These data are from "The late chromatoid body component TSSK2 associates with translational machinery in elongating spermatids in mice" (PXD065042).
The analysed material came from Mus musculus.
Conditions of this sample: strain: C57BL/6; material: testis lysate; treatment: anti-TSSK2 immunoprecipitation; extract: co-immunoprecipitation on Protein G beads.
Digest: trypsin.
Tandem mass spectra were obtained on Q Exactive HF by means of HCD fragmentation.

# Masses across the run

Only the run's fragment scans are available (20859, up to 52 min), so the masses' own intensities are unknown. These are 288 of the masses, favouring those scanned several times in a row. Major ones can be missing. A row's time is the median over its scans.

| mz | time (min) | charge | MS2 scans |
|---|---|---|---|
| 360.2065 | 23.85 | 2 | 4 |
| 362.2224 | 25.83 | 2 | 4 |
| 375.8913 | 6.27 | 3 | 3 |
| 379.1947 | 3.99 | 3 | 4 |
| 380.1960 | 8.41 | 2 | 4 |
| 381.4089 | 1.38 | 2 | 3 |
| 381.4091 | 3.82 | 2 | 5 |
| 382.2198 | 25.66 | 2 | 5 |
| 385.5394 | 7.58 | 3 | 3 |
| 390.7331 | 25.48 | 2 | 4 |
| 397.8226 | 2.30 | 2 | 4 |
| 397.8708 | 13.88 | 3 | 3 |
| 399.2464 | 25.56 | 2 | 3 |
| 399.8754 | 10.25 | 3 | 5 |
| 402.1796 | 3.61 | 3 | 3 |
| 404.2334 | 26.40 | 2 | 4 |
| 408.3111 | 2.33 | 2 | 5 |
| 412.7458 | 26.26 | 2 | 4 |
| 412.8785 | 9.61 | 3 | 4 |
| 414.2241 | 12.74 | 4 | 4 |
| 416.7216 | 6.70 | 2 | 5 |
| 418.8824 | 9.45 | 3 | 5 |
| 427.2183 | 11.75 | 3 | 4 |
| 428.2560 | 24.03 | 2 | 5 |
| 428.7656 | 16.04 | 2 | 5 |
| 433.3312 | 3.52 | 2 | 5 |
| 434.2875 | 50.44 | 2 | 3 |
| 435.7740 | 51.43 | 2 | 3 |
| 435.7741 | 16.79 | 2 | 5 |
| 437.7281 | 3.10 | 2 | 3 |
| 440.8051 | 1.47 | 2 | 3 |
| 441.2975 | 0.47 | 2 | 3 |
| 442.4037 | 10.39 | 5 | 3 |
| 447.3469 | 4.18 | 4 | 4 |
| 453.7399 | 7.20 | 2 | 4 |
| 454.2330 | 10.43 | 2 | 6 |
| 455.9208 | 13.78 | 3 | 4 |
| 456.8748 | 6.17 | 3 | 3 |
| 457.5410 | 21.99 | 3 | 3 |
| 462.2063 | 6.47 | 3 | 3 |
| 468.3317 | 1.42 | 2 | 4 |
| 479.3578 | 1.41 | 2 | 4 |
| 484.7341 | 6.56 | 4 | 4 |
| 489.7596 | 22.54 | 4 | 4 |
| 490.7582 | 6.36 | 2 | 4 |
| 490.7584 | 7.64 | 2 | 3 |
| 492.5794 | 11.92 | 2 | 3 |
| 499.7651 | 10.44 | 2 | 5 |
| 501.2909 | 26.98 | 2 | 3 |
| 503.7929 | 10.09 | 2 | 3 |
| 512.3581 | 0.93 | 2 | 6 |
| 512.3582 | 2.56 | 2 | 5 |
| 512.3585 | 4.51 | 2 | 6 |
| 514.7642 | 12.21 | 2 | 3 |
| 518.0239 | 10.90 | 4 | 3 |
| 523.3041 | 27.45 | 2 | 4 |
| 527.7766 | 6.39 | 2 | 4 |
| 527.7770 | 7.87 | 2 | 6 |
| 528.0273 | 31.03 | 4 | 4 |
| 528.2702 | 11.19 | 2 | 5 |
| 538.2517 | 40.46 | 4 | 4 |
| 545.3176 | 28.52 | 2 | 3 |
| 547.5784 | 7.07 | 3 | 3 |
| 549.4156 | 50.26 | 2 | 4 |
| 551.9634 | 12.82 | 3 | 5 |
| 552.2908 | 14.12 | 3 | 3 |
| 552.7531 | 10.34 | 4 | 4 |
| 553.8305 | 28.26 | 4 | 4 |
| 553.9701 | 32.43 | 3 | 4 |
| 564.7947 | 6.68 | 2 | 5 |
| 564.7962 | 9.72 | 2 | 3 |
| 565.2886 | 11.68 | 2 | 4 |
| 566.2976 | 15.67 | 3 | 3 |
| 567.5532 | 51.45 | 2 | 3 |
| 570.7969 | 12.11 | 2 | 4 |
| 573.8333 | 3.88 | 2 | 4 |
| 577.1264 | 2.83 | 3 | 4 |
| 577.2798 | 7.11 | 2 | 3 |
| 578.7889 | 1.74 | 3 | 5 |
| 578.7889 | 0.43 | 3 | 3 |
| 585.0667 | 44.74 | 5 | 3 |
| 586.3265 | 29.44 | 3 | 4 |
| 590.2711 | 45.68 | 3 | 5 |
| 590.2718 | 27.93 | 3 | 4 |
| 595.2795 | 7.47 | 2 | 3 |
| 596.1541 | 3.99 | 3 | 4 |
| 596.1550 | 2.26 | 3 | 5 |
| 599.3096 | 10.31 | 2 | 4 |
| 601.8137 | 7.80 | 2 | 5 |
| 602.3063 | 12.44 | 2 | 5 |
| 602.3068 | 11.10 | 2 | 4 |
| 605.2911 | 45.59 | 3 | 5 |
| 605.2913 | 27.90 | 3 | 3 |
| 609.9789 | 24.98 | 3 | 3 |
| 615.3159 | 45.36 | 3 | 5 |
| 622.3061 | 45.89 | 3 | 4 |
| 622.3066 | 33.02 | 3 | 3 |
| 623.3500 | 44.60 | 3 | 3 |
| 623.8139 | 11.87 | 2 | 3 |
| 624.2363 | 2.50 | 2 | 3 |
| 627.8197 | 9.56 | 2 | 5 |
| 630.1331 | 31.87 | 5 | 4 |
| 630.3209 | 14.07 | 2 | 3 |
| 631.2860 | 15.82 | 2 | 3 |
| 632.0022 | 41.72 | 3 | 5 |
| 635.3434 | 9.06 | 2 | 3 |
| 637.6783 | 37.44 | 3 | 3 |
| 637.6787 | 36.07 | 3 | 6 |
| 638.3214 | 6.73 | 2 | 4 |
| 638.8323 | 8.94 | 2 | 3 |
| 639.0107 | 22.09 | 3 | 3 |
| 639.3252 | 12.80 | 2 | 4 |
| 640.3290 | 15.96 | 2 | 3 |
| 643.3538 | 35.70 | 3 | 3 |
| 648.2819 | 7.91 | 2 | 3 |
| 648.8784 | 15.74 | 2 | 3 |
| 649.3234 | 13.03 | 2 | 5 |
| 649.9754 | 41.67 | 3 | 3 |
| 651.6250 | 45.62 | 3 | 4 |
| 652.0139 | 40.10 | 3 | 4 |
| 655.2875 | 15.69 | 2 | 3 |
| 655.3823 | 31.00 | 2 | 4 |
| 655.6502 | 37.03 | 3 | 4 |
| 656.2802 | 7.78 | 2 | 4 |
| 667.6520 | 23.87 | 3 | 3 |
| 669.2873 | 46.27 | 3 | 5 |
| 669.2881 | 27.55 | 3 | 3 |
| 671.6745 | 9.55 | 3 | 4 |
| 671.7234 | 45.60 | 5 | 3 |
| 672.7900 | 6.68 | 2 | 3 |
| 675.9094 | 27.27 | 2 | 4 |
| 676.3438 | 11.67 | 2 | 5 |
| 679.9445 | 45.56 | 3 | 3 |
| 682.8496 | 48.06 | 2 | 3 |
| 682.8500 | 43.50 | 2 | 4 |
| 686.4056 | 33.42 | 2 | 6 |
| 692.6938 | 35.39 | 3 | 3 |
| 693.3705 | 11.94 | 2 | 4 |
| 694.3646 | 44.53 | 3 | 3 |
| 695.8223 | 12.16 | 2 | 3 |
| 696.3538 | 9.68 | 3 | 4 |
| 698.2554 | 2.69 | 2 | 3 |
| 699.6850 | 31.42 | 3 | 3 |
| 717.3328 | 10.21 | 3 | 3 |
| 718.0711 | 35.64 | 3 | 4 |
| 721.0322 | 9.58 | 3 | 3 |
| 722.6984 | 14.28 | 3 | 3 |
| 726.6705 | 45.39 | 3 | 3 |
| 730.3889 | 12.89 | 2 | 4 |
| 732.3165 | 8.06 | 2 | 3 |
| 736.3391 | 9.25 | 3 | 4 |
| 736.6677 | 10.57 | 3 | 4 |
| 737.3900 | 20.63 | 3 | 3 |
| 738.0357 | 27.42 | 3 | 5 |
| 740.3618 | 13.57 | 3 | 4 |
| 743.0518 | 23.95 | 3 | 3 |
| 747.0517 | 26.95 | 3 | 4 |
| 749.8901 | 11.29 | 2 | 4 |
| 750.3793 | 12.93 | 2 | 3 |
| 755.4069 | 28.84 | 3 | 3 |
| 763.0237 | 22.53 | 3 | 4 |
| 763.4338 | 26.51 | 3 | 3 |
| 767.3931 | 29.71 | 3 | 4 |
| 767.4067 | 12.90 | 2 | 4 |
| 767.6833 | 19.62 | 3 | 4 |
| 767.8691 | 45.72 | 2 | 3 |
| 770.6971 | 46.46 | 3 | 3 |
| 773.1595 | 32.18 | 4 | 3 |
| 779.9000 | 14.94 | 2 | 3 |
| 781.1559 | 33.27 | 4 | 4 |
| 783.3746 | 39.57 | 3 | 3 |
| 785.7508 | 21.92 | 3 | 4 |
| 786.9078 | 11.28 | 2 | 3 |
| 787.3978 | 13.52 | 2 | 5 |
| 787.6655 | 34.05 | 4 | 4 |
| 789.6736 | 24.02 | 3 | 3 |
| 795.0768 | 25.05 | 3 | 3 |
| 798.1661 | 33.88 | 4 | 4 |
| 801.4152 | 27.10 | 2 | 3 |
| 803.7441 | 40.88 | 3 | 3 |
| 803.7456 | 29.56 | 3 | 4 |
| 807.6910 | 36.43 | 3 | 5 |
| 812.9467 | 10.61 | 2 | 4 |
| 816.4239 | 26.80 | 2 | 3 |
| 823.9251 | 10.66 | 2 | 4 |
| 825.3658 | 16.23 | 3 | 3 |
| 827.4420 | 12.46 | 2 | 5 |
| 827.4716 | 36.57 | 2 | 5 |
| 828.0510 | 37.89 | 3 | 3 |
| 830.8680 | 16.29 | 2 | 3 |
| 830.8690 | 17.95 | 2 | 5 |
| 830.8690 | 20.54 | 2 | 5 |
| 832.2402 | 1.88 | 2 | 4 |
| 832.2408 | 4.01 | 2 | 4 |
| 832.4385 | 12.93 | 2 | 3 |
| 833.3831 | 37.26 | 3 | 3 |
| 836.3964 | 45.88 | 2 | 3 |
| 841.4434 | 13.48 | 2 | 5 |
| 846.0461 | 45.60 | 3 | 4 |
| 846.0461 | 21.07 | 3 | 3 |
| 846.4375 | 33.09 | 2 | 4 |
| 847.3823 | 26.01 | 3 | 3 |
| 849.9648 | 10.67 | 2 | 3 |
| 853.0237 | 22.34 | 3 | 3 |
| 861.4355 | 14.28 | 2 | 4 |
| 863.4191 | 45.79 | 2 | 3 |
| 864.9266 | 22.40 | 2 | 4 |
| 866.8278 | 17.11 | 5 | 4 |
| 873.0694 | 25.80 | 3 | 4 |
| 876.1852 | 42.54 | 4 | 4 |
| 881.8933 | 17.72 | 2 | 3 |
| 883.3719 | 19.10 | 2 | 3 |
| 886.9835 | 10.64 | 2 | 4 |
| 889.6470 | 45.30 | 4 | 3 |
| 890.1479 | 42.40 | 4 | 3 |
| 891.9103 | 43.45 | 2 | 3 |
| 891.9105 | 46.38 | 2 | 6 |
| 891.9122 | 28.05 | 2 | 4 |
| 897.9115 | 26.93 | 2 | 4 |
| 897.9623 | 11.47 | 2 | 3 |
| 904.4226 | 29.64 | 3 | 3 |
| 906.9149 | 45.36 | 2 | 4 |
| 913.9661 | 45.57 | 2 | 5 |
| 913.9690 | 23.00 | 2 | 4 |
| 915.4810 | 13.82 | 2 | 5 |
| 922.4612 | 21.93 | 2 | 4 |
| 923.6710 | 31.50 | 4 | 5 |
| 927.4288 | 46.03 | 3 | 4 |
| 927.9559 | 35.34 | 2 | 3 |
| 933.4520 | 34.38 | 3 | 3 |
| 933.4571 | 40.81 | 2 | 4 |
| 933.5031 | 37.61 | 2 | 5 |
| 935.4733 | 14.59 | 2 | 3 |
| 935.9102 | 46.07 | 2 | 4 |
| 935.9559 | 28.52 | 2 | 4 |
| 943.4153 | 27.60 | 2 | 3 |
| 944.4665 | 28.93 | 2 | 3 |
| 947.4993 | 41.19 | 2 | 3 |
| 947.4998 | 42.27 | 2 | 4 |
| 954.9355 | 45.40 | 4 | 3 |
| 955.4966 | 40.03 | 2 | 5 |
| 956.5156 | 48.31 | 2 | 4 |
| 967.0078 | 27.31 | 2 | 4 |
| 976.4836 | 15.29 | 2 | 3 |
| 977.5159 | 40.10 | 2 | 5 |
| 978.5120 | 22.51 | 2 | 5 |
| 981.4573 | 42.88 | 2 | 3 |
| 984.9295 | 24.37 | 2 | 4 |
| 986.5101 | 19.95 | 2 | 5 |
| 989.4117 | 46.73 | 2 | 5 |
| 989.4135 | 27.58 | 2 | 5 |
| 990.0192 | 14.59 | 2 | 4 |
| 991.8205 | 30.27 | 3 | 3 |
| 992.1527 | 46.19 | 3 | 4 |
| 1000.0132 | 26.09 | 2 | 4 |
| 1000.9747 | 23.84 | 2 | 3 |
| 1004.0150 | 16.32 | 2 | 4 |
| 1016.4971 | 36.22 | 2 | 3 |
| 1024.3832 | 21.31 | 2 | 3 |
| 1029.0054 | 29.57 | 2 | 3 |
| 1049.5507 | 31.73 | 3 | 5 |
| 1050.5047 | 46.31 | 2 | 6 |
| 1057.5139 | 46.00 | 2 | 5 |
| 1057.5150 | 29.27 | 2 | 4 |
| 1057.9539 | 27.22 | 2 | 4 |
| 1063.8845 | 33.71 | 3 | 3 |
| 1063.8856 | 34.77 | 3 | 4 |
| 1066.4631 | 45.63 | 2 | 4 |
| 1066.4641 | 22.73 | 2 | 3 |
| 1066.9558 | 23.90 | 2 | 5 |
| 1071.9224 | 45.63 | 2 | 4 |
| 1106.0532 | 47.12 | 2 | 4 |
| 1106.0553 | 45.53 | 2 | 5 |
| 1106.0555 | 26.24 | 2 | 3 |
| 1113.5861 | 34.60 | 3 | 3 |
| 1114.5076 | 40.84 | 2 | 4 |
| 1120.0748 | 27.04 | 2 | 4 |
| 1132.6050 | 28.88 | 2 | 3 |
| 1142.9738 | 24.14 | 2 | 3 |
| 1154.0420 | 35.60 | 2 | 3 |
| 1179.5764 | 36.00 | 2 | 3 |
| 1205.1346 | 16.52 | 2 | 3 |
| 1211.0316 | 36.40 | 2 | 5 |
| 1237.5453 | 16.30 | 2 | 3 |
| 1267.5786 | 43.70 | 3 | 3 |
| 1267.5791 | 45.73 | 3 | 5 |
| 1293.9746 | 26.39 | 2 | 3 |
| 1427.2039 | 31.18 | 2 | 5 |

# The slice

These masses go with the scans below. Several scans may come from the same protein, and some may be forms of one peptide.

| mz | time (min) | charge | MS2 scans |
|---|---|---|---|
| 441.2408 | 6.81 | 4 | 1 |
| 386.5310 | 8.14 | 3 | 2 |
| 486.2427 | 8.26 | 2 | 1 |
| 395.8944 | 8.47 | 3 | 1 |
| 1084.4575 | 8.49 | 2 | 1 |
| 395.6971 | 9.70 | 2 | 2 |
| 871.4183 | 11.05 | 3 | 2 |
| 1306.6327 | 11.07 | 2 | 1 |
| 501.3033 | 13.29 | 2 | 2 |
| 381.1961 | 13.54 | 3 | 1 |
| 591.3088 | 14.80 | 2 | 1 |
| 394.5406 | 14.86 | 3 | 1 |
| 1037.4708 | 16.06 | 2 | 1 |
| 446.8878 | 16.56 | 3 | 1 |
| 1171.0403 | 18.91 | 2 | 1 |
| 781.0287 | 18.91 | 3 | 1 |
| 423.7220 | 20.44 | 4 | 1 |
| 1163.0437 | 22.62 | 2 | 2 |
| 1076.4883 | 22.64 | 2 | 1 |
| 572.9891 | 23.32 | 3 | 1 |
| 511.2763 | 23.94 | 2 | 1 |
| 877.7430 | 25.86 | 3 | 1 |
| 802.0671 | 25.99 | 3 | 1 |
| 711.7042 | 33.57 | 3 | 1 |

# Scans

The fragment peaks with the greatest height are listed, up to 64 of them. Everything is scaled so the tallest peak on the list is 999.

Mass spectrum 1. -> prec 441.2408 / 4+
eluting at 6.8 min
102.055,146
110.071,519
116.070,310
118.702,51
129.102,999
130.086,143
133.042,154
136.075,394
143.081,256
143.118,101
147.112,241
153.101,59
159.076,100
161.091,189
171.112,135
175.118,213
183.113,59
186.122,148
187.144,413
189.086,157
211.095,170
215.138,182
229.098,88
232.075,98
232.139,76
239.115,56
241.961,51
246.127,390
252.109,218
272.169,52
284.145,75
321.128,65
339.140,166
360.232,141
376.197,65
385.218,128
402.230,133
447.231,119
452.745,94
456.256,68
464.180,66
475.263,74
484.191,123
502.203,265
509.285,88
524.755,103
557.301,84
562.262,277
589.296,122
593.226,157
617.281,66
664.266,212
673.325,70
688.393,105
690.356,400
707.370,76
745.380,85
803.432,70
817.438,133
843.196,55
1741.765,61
Shortlist: {"KC[Carbamidomethyl]SAGLKLSNLMNLGR": 0.65, "TLLTKYAKSADNATHK": 0.10}
Protein: Actin filament-associated protein 1-like 2 (Afap1l2, Q5DTU0), if the peptide is right
Assignments, assuming the first:
133.042: C(cam) immonium
175.118: y1
232.139: y2
452.745: y8 2+
509.285: y9 2+
817.438: y7

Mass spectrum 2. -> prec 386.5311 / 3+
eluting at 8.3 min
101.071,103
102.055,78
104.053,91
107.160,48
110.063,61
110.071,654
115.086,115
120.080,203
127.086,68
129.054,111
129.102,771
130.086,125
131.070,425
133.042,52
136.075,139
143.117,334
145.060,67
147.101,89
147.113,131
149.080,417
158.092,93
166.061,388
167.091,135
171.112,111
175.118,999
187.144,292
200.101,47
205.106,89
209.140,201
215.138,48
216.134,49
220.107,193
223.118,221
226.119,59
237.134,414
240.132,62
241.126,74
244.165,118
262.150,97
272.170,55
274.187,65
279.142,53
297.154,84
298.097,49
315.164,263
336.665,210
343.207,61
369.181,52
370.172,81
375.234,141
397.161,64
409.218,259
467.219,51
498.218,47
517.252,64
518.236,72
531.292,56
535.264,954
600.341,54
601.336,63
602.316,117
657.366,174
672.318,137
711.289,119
Shortlist: {"TLRDHC[Carbamidomethyl]LSR": 0.99}
Protein: Calpain-13 (Capn13, Q3UW68)
Assignments:
110.071: H immonium
133.042: C(cam) immonium
158.092: y1-NH3
175.118: y1
187.144: a2
215.138: b2
262.150: y2
336.665: y5 2+
375.234: y3
517.252: y4-H2O
518.236: y4-NH3
535.264: y4
672.318: y5

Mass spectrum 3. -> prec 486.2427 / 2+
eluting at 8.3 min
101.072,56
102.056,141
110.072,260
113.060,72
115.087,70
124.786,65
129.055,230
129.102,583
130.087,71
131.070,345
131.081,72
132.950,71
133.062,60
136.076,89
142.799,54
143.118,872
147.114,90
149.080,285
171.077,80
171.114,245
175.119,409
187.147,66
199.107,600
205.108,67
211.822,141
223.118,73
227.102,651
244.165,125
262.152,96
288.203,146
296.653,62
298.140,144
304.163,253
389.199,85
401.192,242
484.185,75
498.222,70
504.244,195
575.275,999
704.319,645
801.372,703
Shortlist: {"AVPEAAEER": 0.99}
Protein: Eukaryotic translation initiation factor 3 subunit B (Eif3b, Q8JZQ9)
Assignments:
102.056: E immonium
143.118: a2
171.114: b2
175.119: y1
199.107: internal PE-CO
227.102: internal PE
298.140: internal PEA
304.163: y2
401.192: y7 2+
498.222: internal PEAAE
504.244: y4
575.275: y5
704.319: y6
801.372: y7

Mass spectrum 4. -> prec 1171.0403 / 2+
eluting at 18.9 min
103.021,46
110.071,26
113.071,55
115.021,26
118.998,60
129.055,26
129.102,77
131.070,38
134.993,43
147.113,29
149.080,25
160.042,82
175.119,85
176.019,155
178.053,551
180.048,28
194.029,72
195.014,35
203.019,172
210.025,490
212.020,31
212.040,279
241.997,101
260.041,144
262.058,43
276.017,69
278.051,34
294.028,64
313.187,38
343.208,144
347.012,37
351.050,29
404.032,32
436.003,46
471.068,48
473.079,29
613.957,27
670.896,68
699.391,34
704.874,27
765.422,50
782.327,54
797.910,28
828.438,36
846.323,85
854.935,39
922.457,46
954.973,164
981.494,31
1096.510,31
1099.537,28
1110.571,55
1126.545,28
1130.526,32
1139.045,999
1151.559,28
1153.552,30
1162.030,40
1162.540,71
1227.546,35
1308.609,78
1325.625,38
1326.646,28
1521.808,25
Shortlist: {"[Acetyl]-M[Oxidation]QDAENVAVPEAAEERAEPAR": 0.99}
Protein: Eukaryotic translation initiation factor 3 subunit B (Eif3b, Q8JZQ9)
Assignments:
175.119: y1
343.208: y3
699.391: y6
782.327: b7-CH4SO
797.910: y15 2+
828.438: y7
846.323: b7
854.935: y16 2+
954.973: y18 2+
1099.537: y10
1139.045: parent-CH4SO 2+
1162.030: parent-H2O 2+
1162.540: parent-NH3 2+
1308.609: y12-NH3
1325.625: y12

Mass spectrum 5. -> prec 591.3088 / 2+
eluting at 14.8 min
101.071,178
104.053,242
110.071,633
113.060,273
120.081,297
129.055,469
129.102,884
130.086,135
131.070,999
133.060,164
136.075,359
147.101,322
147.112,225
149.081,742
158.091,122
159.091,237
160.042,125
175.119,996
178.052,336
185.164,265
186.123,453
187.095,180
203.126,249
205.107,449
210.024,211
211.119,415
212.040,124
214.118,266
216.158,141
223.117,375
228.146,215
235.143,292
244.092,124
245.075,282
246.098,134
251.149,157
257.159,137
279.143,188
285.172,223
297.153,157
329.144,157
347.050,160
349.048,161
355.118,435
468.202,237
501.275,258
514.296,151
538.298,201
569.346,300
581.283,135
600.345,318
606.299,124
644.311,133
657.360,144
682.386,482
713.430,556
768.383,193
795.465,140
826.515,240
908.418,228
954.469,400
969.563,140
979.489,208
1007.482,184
Shortlist: {"ARWTETYVR": 0.99}
Protein: Eukaryotic translation initiation factor 3 subunit B (Eif3b, Q8JZQ9)
Assignments:
136.075: Y immonium
158.091: y1-NH3
159.091: W immonium
175.119: y1
211.119: b2-NH3
228.146: b2
257.159: y2-NH3
538.298: y4
644.311: b5
768.383: y6
908.418: b7
954.469: y7
979.489: a8
1007.482: b8

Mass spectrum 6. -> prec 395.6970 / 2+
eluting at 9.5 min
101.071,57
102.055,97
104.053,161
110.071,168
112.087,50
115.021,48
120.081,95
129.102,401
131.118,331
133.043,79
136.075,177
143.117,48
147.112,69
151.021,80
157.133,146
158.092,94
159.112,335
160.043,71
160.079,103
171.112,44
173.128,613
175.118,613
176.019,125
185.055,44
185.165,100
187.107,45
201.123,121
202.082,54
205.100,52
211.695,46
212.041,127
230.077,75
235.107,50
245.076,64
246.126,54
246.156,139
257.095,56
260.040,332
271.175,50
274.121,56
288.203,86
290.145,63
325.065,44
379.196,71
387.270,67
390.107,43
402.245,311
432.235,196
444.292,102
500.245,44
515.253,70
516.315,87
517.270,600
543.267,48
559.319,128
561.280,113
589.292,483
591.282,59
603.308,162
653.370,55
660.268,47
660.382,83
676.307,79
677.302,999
Shortlist: {"IC[Carbamidomethyl]DGLGR": 0.95}
Protein: Tumor necrosis factor alpha-induced protein 8-like protein 1 (Tnfaip8l1, Q8K288)
Assignments:
112.087: R-NH3 immonium
133.043: C(cam) immonium
158.092: y1-NH3
175.118: y1
246.126: a2
274.121: b2
402.245: y4
500.245: y5-NH3
517.270: y5
677.302: y6

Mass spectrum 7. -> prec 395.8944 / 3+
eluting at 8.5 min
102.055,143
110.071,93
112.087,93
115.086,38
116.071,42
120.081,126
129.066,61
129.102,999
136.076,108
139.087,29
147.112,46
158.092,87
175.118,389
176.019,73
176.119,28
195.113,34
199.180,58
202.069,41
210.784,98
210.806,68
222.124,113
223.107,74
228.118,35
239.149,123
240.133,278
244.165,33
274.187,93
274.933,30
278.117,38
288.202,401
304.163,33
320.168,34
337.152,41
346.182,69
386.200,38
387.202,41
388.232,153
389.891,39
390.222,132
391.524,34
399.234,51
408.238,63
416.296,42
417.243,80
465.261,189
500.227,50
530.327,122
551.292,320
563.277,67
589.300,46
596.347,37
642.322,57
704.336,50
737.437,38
Shortlist: {"QKNERLELR": 0.99}
Protein: Eukaryotic translation initiation factor 3 subunit B (Eif3b, Q8JZQ9)
Assignments:
102.055: E immonium
112.087: R-NH3 immonium
120.081: b2-H2O 2+
158.092: y1-NH3
175.118: y1
239.149: b2-H2O
240.133: b2-NH3
288.202: y2
389.891: parent-H2O 3+
390.222: parent-NH3 3+
399.234: y3-H2O
408.238: y6 2+
417.243: y3
465.261: y7 2+
530.327: y4

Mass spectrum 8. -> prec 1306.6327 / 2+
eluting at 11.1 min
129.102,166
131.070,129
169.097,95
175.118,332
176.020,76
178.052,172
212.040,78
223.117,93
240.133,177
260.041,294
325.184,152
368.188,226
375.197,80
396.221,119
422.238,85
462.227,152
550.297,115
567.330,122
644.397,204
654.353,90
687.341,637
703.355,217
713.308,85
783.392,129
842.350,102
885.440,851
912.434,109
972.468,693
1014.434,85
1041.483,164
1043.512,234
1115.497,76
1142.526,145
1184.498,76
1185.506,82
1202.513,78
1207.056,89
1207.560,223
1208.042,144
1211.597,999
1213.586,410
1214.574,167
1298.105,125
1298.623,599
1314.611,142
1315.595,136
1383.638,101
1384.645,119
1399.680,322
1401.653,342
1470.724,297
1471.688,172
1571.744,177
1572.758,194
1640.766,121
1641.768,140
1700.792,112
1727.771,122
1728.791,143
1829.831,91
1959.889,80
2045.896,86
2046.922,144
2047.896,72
Shortlist: {"AKPAAQSEEETATSPAASPTPQSAER": 0.90}
Protein: Eukaryotic translation initiation factor 3 subunit B (Eif3b, Q8JZQ9)
Assignments:
169.097: internal PA
175.118: y1
240.133: internal PAA
368.188: internal PAAQ
375.197: y3
422.238: b5-NH3
462.227: y4
550.297: b6-NH3
567.330: b6
654.353: b7
687.341: y6
783.392: b8
885.440: y8
912.434: b9
972.468: y9
1041.483: b10
1043.512: y10
1142.526: b11
1207.056: y24 2+
1207.560: y24 2+ isotope
1211.597: y12
1213.586: b12
1298.105: parent-NH3 2+
1298.623: y13
1314.611: b13
1383.638: b14-H2O
1384.645: b14-H2O isotope
1399.680: y14
1401.653: b14
1470.724: y15
1571.744: y16
1572.758: y16 isotope
1640.766: b17
1641.768: b17 isotope
1700.792: y17
1829.831: y18
2045.896: y20

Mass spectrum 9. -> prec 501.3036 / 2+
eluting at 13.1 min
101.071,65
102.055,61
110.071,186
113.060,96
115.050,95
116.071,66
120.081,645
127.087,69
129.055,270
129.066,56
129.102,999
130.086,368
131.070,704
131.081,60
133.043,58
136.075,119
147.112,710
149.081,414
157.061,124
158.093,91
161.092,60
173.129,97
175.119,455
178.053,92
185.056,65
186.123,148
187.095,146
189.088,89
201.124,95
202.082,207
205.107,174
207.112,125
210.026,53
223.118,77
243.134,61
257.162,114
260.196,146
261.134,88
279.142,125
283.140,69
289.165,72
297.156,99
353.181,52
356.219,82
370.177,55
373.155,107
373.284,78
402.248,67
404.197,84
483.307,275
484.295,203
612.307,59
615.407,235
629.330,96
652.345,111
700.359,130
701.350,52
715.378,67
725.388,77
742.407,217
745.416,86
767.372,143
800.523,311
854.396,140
Shortlist: {"SNGKIELIK": 0.99}
Protein: Eukaryotic translation initiation factor 3 subunit B (Eif3b, Q8JZQ9)
Assignments:
102.055: E immonium
129.102: y1-H2O
130.086: y1-NH3
147.112: y1
185.056: b2-NH3
202.082: b2
260.196: y2
356.219: internal IEL
373.284: y3
615.407: y5
629.330: b6
725.388: b7-NH3
742.407: b7
800.523: y7

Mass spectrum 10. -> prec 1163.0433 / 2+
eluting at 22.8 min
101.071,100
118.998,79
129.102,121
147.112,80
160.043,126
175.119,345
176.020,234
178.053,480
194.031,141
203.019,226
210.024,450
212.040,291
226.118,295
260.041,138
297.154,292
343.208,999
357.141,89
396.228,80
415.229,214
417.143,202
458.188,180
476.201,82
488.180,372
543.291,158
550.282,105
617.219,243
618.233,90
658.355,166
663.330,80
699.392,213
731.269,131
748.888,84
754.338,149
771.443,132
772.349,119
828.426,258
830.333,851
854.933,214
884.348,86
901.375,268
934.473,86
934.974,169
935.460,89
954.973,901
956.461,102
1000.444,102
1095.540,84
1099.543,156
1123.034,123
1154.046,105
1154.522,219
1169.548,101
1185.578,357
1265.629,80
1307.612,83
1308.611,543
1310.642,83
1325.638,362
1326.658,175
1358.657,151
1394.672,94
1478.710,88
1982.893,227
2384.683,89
Relative to scan 4, this peptide measures about 15.99 Da lighter. The peaks in common include that scan's y1, y3, y6, y7, y10, y12, y16 2+ and y18 2+. Moved by the same mass: scan 4's b7 to 830.333.
Shortlist: {"[Acetyl]-MQDAENVAVPEAAEERAEPAR": 0.99}
Protein: Eukaryotic translation initiation factor 3 subunit B (Eif3b, Q8JZQ9)
Assignments:
101.071: Q immonium
175.119: y1
343.208: y3
417.143: b3
488.180: b4
543.291: y5
550.282: y10 2+
617.219: b5
663.330: y12 2+
699.392: y6
731.269: b6
828.426: y7
830.333: b7
854.933: y16 2+
884.348: b8-NH3
901.375: b8
954.973: y18 2+
1000.444: b9
1099.543: y10
1154.046: parent-H2O 2+
1154.522: parent-NH3 2+
1307.612: y12-H2O
1308.611: y12-NH3
1325.638: y12
1478.710: y14-NH3
1982.893: b18

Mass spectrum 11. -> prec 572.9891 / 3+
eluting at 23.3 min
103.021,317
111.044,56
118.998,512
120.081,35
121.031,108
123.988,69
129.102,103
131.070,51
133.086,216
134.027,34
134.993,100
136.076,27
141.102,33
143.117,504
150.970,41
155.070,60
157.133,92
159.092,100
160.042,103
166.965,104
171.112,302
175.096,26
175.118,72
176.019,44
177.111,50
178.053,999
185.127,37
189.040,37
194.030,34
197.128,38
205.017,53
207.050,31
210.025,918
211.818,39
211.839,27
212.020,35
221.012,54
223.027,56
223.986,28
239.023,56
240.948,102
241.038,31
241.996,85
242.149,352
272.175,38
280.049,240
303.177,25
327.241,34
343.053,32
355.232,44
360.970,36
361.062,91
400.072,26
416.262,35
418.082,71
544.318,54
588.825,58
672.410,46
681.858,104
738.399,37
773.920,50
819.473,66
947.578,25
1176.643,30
Shortlist: {"GIALWGGDKFKQIQR": 0.99}
Protein: Eukaryotic translation initiation factor 3 subunit B (Eif3b, Q8JZQ9)
Assignments:
120.081: F immonium
143.117: a2
159.092: W immonium
171.112: b2
175.118: y1
242.149: b3
303.177: y2
355.232: b4
416.262: y3
544.318: y4
588.825: y10 2+
672.410: y5
681.858: y11 2+
738.399: y12 2+
773.920: y13 2+
819.473: y6
947.578: y7
1176.643: y10

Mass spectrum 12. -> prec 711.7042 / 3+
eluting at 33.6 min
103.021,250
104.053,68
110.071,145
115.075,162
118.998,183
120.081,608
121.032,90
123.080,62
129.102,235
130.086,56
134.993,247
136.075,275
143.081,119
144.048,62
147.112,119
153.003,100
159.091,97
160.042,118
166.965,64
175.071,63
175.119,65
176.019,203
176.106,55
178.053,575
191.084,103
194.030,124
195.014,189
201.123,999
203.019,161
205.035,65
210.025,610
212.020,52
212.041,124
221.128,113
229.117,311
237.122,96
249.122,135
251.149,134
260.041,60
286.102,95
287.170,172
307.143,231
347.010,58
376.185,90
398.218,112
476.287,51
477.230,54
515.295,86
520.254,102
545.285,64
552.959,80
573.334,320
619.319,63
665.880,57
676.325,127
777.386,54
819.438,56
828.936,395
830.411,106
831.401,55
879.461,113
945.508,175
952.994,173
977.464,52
Shortlist: {"DIFTPNDERLLSIVNVC[Carbamidomethyl]K": 0.99}
Protein: Exocyst complex component 1 (Exoc1, Q8R3S6)
Assignments:
120.081: F immonium
129.102: y1-H2O
130.086: y1-NH3
147.112: y1
201.123: a2
229.117: b2
307.143: y2
376.185: b3
477.230: b4
520.254: y4
619.319: y5
665.880: y11 2+
819.438: y7
828.936: y14 2+
879.461: y15 2+
952.994: y16 2+

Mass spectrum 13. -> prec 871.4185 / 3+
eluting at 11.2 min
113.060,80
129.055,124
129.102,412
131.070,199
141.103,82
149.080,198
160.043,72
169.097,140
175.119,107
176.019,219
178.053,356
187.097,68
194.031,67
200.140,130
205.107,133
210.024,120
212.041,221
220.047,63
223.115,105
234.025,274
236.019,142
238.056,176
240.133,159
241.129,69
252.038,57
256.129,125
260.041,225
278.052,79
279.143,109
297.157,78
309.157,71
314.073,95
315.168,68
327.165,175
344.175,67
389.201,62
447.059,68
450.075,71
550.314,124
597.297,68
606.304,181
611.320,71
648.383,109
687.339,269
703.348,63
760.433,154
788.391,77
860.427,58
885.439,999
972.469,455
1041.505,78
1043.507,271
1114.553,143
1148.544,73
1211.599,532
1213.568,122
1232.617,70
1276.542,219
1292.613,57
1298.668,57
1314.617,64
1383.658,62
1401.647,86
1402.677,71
The same neutral mass as scan 8, at another charge and at about the same time. Shared peaks include that scan's b13, b14, y1, y6, y8, y9, y10 and y12.
Shortlist: {"AKPAAQSEEETATSPAASPTPQSAER": 0.90}
Protein: Eukaryotic translation initiation factor 3 subunit B (Eif3b, Q8JZQ9)
Assignments:
175.119: y1
200.140: b2
240.133: internal PAA
256.129: internal SPA
309.157: internal TPQ-H2O
327.165: internal TPQ
344.175: y6 2+
597.297: y12-H2O 2+
606.304: y12 2+
687.339: y6
788.391: y7
885.439: y8
972.469: y9
1043.507: y10
1114.553: y11
1211.599: y12
1213.568: b12
1314.617: b13
1383.658: b14-H2O
1401.647: b14

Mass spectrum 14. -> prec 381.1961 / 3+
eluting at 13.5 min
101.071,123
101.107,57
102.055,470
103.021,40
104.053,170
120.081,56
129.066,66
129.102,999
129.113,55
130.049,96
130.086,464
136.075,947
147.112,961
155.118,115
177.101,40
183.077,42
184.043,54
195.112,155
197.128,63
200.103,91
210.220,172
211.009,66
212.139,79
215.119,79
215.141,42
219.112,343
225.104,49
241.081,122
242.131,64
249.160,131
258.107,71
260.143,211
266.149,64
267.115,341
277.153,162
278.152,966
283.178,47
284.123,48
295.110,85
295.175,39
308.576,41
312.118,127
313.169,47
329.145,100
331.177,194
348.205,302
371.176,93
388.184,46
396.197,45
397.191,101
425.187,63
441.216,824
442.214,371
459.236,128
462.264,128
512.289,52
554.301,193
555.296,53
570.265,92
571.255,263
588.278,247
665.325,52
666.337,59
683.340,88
Shortlist: {"KMAQELYMK": 0.99}
Protein: Eukaryotic translation initiation factor 3 subunit B (Eif3b, Q8JZQ9)
Assignments:
101.071: Q immonium
101.107: a1
102.055: E immonium
104.053: M immonium
129.102: y1-H2O
130.086: y1-NH3
136.075: Y immonium
147.112: y1
200.103: internal AQ
242.131: b2-H2O
249.160: internal LY-CO
258.107: internal QE
260.143: b2
267.115: internal YM-CO
277.153: internal LY
278.152: y2
295.110: internal YM
313.169: b3-H2O
329.145: internal AQE
331.177: b3
441.216: y3
442.214: b4-NH3
459.236: b4
554.301: y4
570.265: b5-H2O
571.255: b5-NH3
588.278: b5
665.325: y5-H2O
683.340: y5

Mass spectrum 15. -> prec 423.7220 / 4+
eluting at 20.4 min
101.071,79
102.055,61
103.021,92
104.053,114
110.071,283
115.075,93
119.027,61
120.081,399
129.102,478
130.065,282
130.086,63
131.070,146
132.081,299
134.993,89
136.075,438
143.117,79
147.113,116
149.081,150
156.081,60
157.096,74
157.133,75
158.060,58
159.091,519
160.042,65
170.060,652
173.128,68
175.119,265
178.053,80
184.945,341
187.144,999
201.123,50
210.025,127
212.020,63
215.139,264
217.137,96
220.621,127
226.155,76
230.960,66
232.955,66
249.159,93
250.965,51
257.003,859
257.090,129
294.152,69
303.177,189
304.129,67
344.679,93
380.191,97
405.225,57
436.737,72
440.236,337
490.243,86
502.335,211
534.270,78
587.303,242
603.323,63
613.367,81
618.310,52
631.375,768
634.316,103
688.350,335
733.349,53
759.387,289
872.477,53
Shortlist: {"WSPKGTYLATFHQR": 0.99}
Protein: Eukaryotic translation initiation factor 3 subunit B (Eif3b, Q8JZQ9)
Assignments:
101.071: Q immonium
110.071: H immonium
120.081: F immonium
136.075: Y immonium
159.091: W immonium
175.119: y1
220.621: y3 2+
294.152: y4 2+
303.177: y2
344.679: y5 2+
436.737: y7 2+
440.236: y3
587.303: y4
618.310: b11-NH3 2+
688.350: y5
759.387: y6
872.477: y7

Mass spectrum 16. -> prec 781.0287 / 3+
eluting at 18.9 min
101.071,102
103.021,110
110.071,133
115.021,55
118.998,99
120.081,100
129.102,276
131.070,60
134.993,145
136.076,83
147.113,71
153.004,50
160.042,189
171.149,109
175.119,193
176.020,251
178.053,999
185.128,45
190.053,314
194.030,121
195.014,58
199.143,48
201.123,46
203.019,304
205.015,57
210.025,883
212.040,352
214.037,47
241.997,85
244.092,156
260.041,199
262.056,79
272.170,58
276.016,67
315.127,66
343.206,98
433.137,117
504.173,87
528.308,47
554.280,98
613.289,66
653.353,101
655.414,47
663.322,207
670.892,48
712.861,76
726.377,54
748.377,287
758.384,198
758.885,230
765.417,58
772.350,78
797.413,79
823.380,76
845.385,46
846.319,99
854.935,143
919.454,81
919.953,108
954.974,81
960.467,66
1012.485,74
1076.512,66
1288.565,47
The same neutral mass as scan 4, at another charge and at about the same time. Recurring here: that scan's b7, y1, y3, y16 2+ and y18 2+.
Shortlist: {"[Acetyl]-M[Oxidation]QDAENVAVPEAAEERAEPAR": 0.99}
Protein: Eukaryotic translation initiation factor 3 subunit B (Eif3b, Q8JZQ9)
Assignments:
101.071: Q immonium
175.119: y1
190.053: b1
315.127: internal QDA
343.206: y3
433.137: b3
504.173: b4
663.322: y12 2+
712.861: y13 2+
748.377: y14 2+
846.319: b7
854.935: y16 2+
919.454: y17 2+
919.953: y17 2+ isotope
954.974: y18 2+
1012.485: y19 2+
1076.512: y20 2+

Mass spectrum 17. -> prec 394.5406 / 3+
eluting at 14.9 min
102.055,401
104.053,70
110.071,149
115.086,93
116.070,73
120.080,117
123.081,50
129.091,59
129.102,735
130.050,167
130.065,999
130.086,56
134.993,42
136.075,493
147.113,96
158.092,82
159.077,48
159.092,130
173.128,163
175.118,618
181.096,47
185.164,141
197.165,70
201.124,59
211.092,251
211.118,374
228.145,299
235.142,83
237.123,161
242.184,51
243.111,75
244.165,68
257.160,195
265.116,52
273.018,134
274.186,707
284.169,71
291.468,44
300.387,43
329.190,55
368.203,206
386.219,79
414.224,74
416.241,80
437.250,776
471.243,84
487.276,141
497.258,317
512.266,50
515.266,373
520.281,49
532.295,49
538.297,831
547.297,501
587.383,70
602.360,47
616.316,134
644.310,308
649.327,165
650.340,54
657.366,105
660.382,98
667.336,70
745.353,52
Same neutral mass as scan 5, at another charge and at about the same time. Shared peaks include scan 5's b2, b5, y1 and y4.
Shortlist: {"ARWTETYVR": 0.99}
Protein: Eukaryotic translation initiation factor 3 subunit B (Eif3b, Q8JZQ9)
Assignments:
102.055: E immonium
136.075: Y immonium
158.092: y1-NH3
159.092: W immonium
175.118: y1
211.118: b2-NH3
228.145: b2
237.123: internal TY-CO
257.160: y2-NH3
265.116: internal TY
274.186: y2
414.224: b3
437.250: y3
487.276: a4
497.258: b4-H2O
515.266: b4
520.281: y4-H2O
538.297: y4
616.316: a5
644.310: b5
649.327: y5-H2O
667.336: y5
745.353: b6

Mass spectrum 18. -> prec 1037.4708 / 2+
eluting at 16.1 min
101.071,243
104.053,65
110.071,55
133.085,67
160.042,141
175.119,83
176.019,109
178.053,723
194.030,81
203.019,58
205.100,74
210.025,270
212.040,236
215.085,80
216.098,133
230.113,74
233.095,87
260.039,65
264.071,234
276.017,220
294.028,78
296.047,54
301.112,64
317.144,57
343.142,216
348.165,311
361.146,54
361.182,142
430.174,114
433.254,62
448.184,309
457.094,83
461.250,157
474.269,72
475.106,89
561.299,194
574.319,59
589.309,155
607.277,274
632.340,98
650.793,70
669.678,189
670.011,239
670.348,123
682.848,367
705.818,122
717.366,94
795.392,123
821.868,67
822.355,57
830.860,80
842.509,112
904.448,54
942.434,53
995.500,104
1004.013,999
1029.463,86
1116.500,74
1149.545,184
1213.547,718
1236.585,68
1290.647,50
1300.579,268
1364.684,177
Shortlist: no confident match

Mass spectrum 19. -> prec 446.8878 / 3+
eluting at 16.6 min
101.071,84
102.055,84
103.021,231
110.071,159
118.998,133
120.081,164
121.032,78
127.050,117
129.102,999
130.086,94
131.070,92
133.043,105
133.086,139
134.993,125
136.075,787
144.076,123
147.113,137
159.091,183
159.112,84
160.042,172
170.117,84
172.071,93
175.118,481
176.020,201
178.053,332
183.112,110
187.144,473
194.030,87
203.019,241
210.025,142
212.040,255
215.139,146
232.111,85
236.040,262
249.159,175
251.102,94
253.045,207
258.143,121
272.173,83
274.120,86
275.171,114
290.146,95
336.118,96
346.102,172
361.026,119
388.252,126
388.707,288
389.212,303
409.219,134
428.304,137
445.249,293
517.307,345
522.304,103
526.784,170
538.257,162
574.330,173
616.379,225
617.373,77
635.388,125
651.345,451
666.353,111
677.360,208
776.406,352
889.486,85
Shortlist: {"NGDYLC[Carbamidomethyl]VKVDR": 0.99}
Protein: Eukaryotic translation initiation factor 3 subunit B (Eif3b, Q8JZQ9)
Assignments:
133.043: C(cam) immonium
136.075: Y immonium
144.076: a2
172.071: b2
175.118: y1
290.146: y2
336.118: internal GDY
388.707: y6 2+
389.212: y3
445.249: y7 2+
517.307: y4
526.784: y8 2+
616.379: y5
776.406: y6
889.486: y7

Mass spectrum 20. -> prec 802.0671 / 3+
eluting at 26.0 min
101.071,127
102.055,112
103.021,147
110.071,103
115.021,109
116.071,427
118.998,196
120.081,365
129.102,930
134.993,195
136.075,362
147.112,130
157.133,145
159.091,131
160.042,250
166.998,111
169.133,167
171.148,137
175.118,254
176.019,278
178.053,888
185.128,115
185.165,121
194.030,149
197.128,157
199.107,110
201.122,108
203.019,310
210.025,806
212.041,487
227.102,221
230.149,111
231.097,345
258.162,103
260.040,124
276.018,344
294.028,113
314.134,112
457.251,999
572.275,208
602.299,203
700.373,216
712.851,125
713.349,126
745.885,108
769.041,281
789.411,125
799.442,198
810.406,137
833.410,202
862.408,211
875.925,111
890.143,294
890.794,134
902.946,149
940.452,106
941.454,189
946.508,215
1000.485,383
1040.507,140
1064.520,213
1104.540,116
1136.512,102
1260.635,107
Shortlist: {"VPESLQMEGASESLFVKDPQGR": 0.90}
Protein: Dynein, axonemal, heavy chain 6 (Dnah6, E9Q0B6)
Assignments:
101.071: Q immonium
102.055: E immonium
120.081: F immonium
169.133: a2
175.118: y1
197.128: b2
314.134: internal PES
457.251: y4
572.275: y5
700.373: y6
745.885: y14 2+
769.041: y21 3+
799.442: y7
810.406: y15 2+
875.925: y16 2+
946.508: y8
1104.540: y20 2+

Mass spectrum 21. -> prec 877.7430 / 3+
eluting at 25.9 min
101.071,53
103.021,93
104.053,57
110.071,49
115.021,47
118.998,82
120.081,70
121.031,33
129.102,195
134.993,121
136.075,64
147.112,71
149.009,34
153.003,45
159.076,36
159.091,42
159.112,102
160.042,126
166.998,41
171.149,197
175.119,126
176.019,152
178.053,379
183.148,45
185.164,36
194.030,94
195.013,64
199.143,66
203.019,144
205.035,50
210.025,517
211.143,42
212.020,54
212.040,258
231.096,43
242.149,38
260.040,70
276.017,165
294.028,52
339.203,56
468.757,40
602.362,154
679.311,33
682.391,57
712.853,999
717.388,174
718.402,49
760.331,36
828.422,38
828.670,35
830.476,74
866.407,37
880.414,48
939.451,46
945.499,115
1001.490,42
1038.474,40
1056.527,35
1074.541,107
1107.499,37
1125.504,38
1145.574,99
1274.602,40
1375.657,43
Shortlist: {"LQQHQNMSASMTEAEDLDGGSLLR": 0.99}
Protein: Exocyst complex component 1 (Exoc1, Q8R3S6)
Assignments:
101.071: Q immonium
104.053: M immonium
110.071: H immonium
175.119: y1
242.149: b2
602.362: y6
679.311: b12 2+
717.388: y7
830.476: y8
880.414: b7
945.499: y9
1038.474: b9
1056.527: y10-H2O
1074.541: y10
1107.499: b10-H2O
1125.504: b10
1145.574: y11
1274.602: y12
1375.657: y13

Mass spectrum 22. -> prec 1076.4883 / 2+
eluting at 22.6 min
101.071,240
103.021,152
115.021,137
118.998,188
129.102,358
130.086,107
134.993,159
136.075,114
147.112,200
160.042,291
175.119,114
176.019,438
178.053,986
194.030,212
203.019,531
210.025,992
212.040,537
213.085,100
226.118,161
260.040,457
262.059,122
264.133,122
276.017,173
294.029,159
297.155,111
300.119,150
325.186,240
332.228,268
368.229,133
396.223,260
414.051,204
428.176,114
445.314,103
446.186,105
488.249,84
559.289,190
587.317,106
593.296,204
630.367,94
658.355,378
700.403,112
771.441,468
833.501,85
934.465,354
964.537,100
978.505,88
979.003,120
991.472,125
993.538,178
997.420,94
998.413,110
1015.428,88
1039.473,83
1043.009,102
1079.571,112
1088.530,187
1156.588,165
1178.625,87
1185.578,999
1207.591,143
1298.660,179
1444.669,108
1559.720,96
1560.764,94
Shortlist: {"[Acetyl]-TSSQFDC[Carbamidomethyl]QYC[Carbamidomethyl]TSSLIGKK": 0.90}
Protein: Four and a half LIM domains protein 5 (Fhl5, Q9WTX7)
Assignments:
101.071: Q immonium
129.102: y1-H2O
130.086: y1-NH3
136.075: Y immonium
147.112: y1
213.085: b2-H2O
300.119: b3-H2O
332.228: y3
428.176: b4-H2O
445.314: y4
446.186: b4
833.501: y8
993.538: y9
1156.588: y10
1444.669: y12
1559.720: y13

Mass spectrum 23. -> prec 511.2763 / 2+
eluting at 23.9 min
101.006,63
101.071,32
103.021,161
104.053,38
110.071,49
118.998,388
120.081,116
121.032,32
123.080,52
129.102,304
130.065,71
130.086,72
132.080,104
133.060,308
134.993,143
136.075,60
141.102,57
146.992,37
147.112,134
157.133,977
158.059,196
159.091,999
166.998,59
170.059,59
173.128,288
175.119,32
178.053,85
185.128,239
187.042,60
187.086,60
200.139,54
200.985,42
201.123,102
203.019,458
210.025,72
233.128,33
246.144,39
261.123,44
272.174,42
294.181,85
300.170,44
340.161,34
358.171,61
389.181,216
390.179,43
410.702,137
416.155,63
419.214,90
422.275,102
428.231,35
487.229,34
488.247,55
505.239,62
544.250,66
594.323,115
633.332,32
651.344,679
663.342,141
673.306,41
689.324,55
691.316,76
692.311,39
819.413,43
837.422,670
Shortlist: {"ALWGGDKFK": 0.99}
Protein: Eukaryotic translation initiation factor 3 subunit B (Eif3b, Q8JZQ9)
Assignments:
120.081: F immonium
129.102: y1-H2O
130.086: y1-NH3
147.112: y1
157.133: a2
159.091: W immonium
185.128: b2
272.174: internal LW-CO
294.181: y2
300.170: internal LW
358.171: internal GGDK
410.702: y7-NH3 2+
416.155: internal WGGD
419.214: y7 2+
422.275: y3
428.231: b4
594.323: y5
633.332: y6-H2O
651.344: y6
819.413: y7-H2O
837.422: y7

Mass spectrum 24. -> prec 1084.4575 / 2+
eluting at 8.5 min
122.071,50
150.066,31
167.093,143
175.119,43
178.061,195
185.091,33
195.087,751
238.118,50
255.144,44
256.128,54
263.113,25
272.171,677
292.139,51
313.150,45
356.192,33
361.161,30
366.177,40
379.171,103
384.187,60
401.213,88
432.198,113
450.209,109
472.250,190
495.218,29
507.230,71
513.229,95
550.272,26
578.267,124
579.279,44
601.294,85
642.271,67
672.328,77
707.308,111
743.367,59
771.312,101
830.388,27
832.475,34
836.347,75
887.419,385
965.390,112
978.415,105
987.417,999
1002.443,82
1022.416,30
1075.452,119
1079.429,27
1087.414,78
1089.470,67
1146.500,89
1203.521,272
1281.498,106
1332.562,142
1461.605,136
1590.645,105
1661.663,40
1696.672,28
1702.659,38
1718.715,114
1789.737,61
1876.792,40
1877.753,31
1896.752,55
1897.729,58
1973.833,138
Shortlist: {"GHPSAGAEEEGGSDGSAAEAEPR": 0.99}
Protein: Eukaryotic translation initiation factor 3 subunit B (Eif3b, Q8JZQ9)
Assignments:
167.093: a2
175.119: y1
185.091: internal PS
195.087: b2
238.118: internal PSA-H2O
255.144: y2-NH3
256.128: internal PSA
272.171: y2
292.139: b3
313.150: internal PSAG
361.161: b4-H2O
379.171: b4
384.187: y3-NH3
401.213: y3
432.198: b5-H2O
450.209: b5
472.250: y4
507.230: b6
513.229: internal PSAGAE
550.272: a7
578.267: b7
601.294: y5
672.328: y6
707.308: b8
743.367: y7
836.347: b9
887.419: y9
965.390: b10
978.415: y21-H2O 2+
987.417: y21 2+
1002.443: y10
1022.416: b11
1075.452: parent-H2O 2+
1079.429: b12
1089.470: y11
1146.500: y12
1203.521: y13
1281.498: b14
1332.562: y14
1461.605: y15
1590.645: y16
1696.672: b19
1718.715: y18
1789.737: y19
1876.792: y20
1896.752: b21
1973.833: y21

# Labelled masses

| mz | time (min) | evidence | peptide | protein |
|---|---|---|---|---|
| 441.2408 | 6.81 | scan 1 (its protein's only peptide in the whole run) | KC[Carbamidomethyl]SAGLKLSNLMNLGR (uncertain) | Afap1l2, if the peptide is right (rests on one peptide) |
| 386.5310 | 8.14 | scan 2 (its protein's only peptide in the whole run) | TLRDHC[Carbamidomethyl]LSR | Capn13 (rests on one peptide) |
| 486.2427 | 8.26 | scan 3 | AVPEAAEER | Eif3b |
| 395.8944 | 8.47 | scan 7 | QKNERLELR | Eif3b |
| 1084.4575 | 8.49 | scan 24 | GHPSAGAEEEGGSDGSAAEAEPR | Eif3b |
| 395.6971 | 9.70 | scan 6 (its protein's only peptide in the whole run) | IC[Carbamidomethyl]DGLGR | Tnfaip8l1 (rests on one peptide) |
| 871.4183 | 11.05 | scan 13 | AKPAAQSEEETATSPAASPTPQSAER | Eif3b |
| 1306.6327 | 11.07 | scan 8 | AKPAAQSEEETATSPAASPTPQSAER | Eif3b |
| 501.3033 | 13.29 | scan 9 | SNGKIELIK | Eif3b |
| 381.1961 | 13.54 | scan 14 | KMAQELYMK | Eif3b |
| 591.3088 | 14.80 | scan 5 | ARWTETYVR | Eif3b |
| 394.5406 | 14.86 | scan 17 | ARWTETYVR | Eif3b |
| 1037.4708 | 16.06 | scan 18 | no label | - |
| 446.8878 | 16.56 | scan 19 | NGDYLC[Carbamidomethyl]VKVDR | Eif3b |
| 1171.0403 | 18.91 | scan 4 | [Acetyl]-M[Oxidation]QDAENVAVPEAAEERAEPAR | Eif3b |
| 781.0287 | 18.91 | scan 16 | [Acetyl]-M[Oxidation]QDAENVAVPEAAEERAEPAR | Eif3b |
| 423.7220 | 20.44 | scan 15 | WSPKGTYLATFHQR | Eif3b |
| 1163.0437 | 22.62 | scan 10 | [Acetyl]-MQDAENVAVPEAAEERAEPAR | Eif3b |
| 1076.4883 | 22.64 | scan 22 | [Acetyl]-TSSQFDC[Carbamidomethyl]QYC[Carbamidomethyl]TSSLIGKK | Fhl5 |
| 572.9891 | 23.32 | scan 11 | GIALWGGDKFKQIQR | Eif3b |
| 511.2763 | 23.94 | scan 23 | ALWGGDKFK | Eif3b |
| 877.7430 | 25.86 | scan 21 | LQQHQNMSASMTEAEDLDGGSLLR | Exoc1 |
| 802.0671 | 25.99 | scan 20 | VPESLQMEGASESLFVKDPQGR | Dnah6 |
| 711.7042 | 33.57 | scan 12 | DIFTPNDERLLSIVNVC[Carbamidomethyl]K | Exoc1 |

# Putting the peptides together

- Scans 3, 4, 5, 7, 8, 9, 10, 11, 13, 14, 15, 16, 17, 19, 23 and 24: 12 peptides of Eukaryotic translation initiation factor 3 subunit B (Eif3b, Q8JZQ9). These scans cover residues 1-21, 62-87, 108-130, 322-359, 511-521, 585-593 and 751-768 of its 803 residues.
- Scans 12 and 21: 2 peptides of Exocyst complex component 1 (Exoc1, Q8R3S6). These scans cover residues 11-28 and 539-562 of its 894 residues.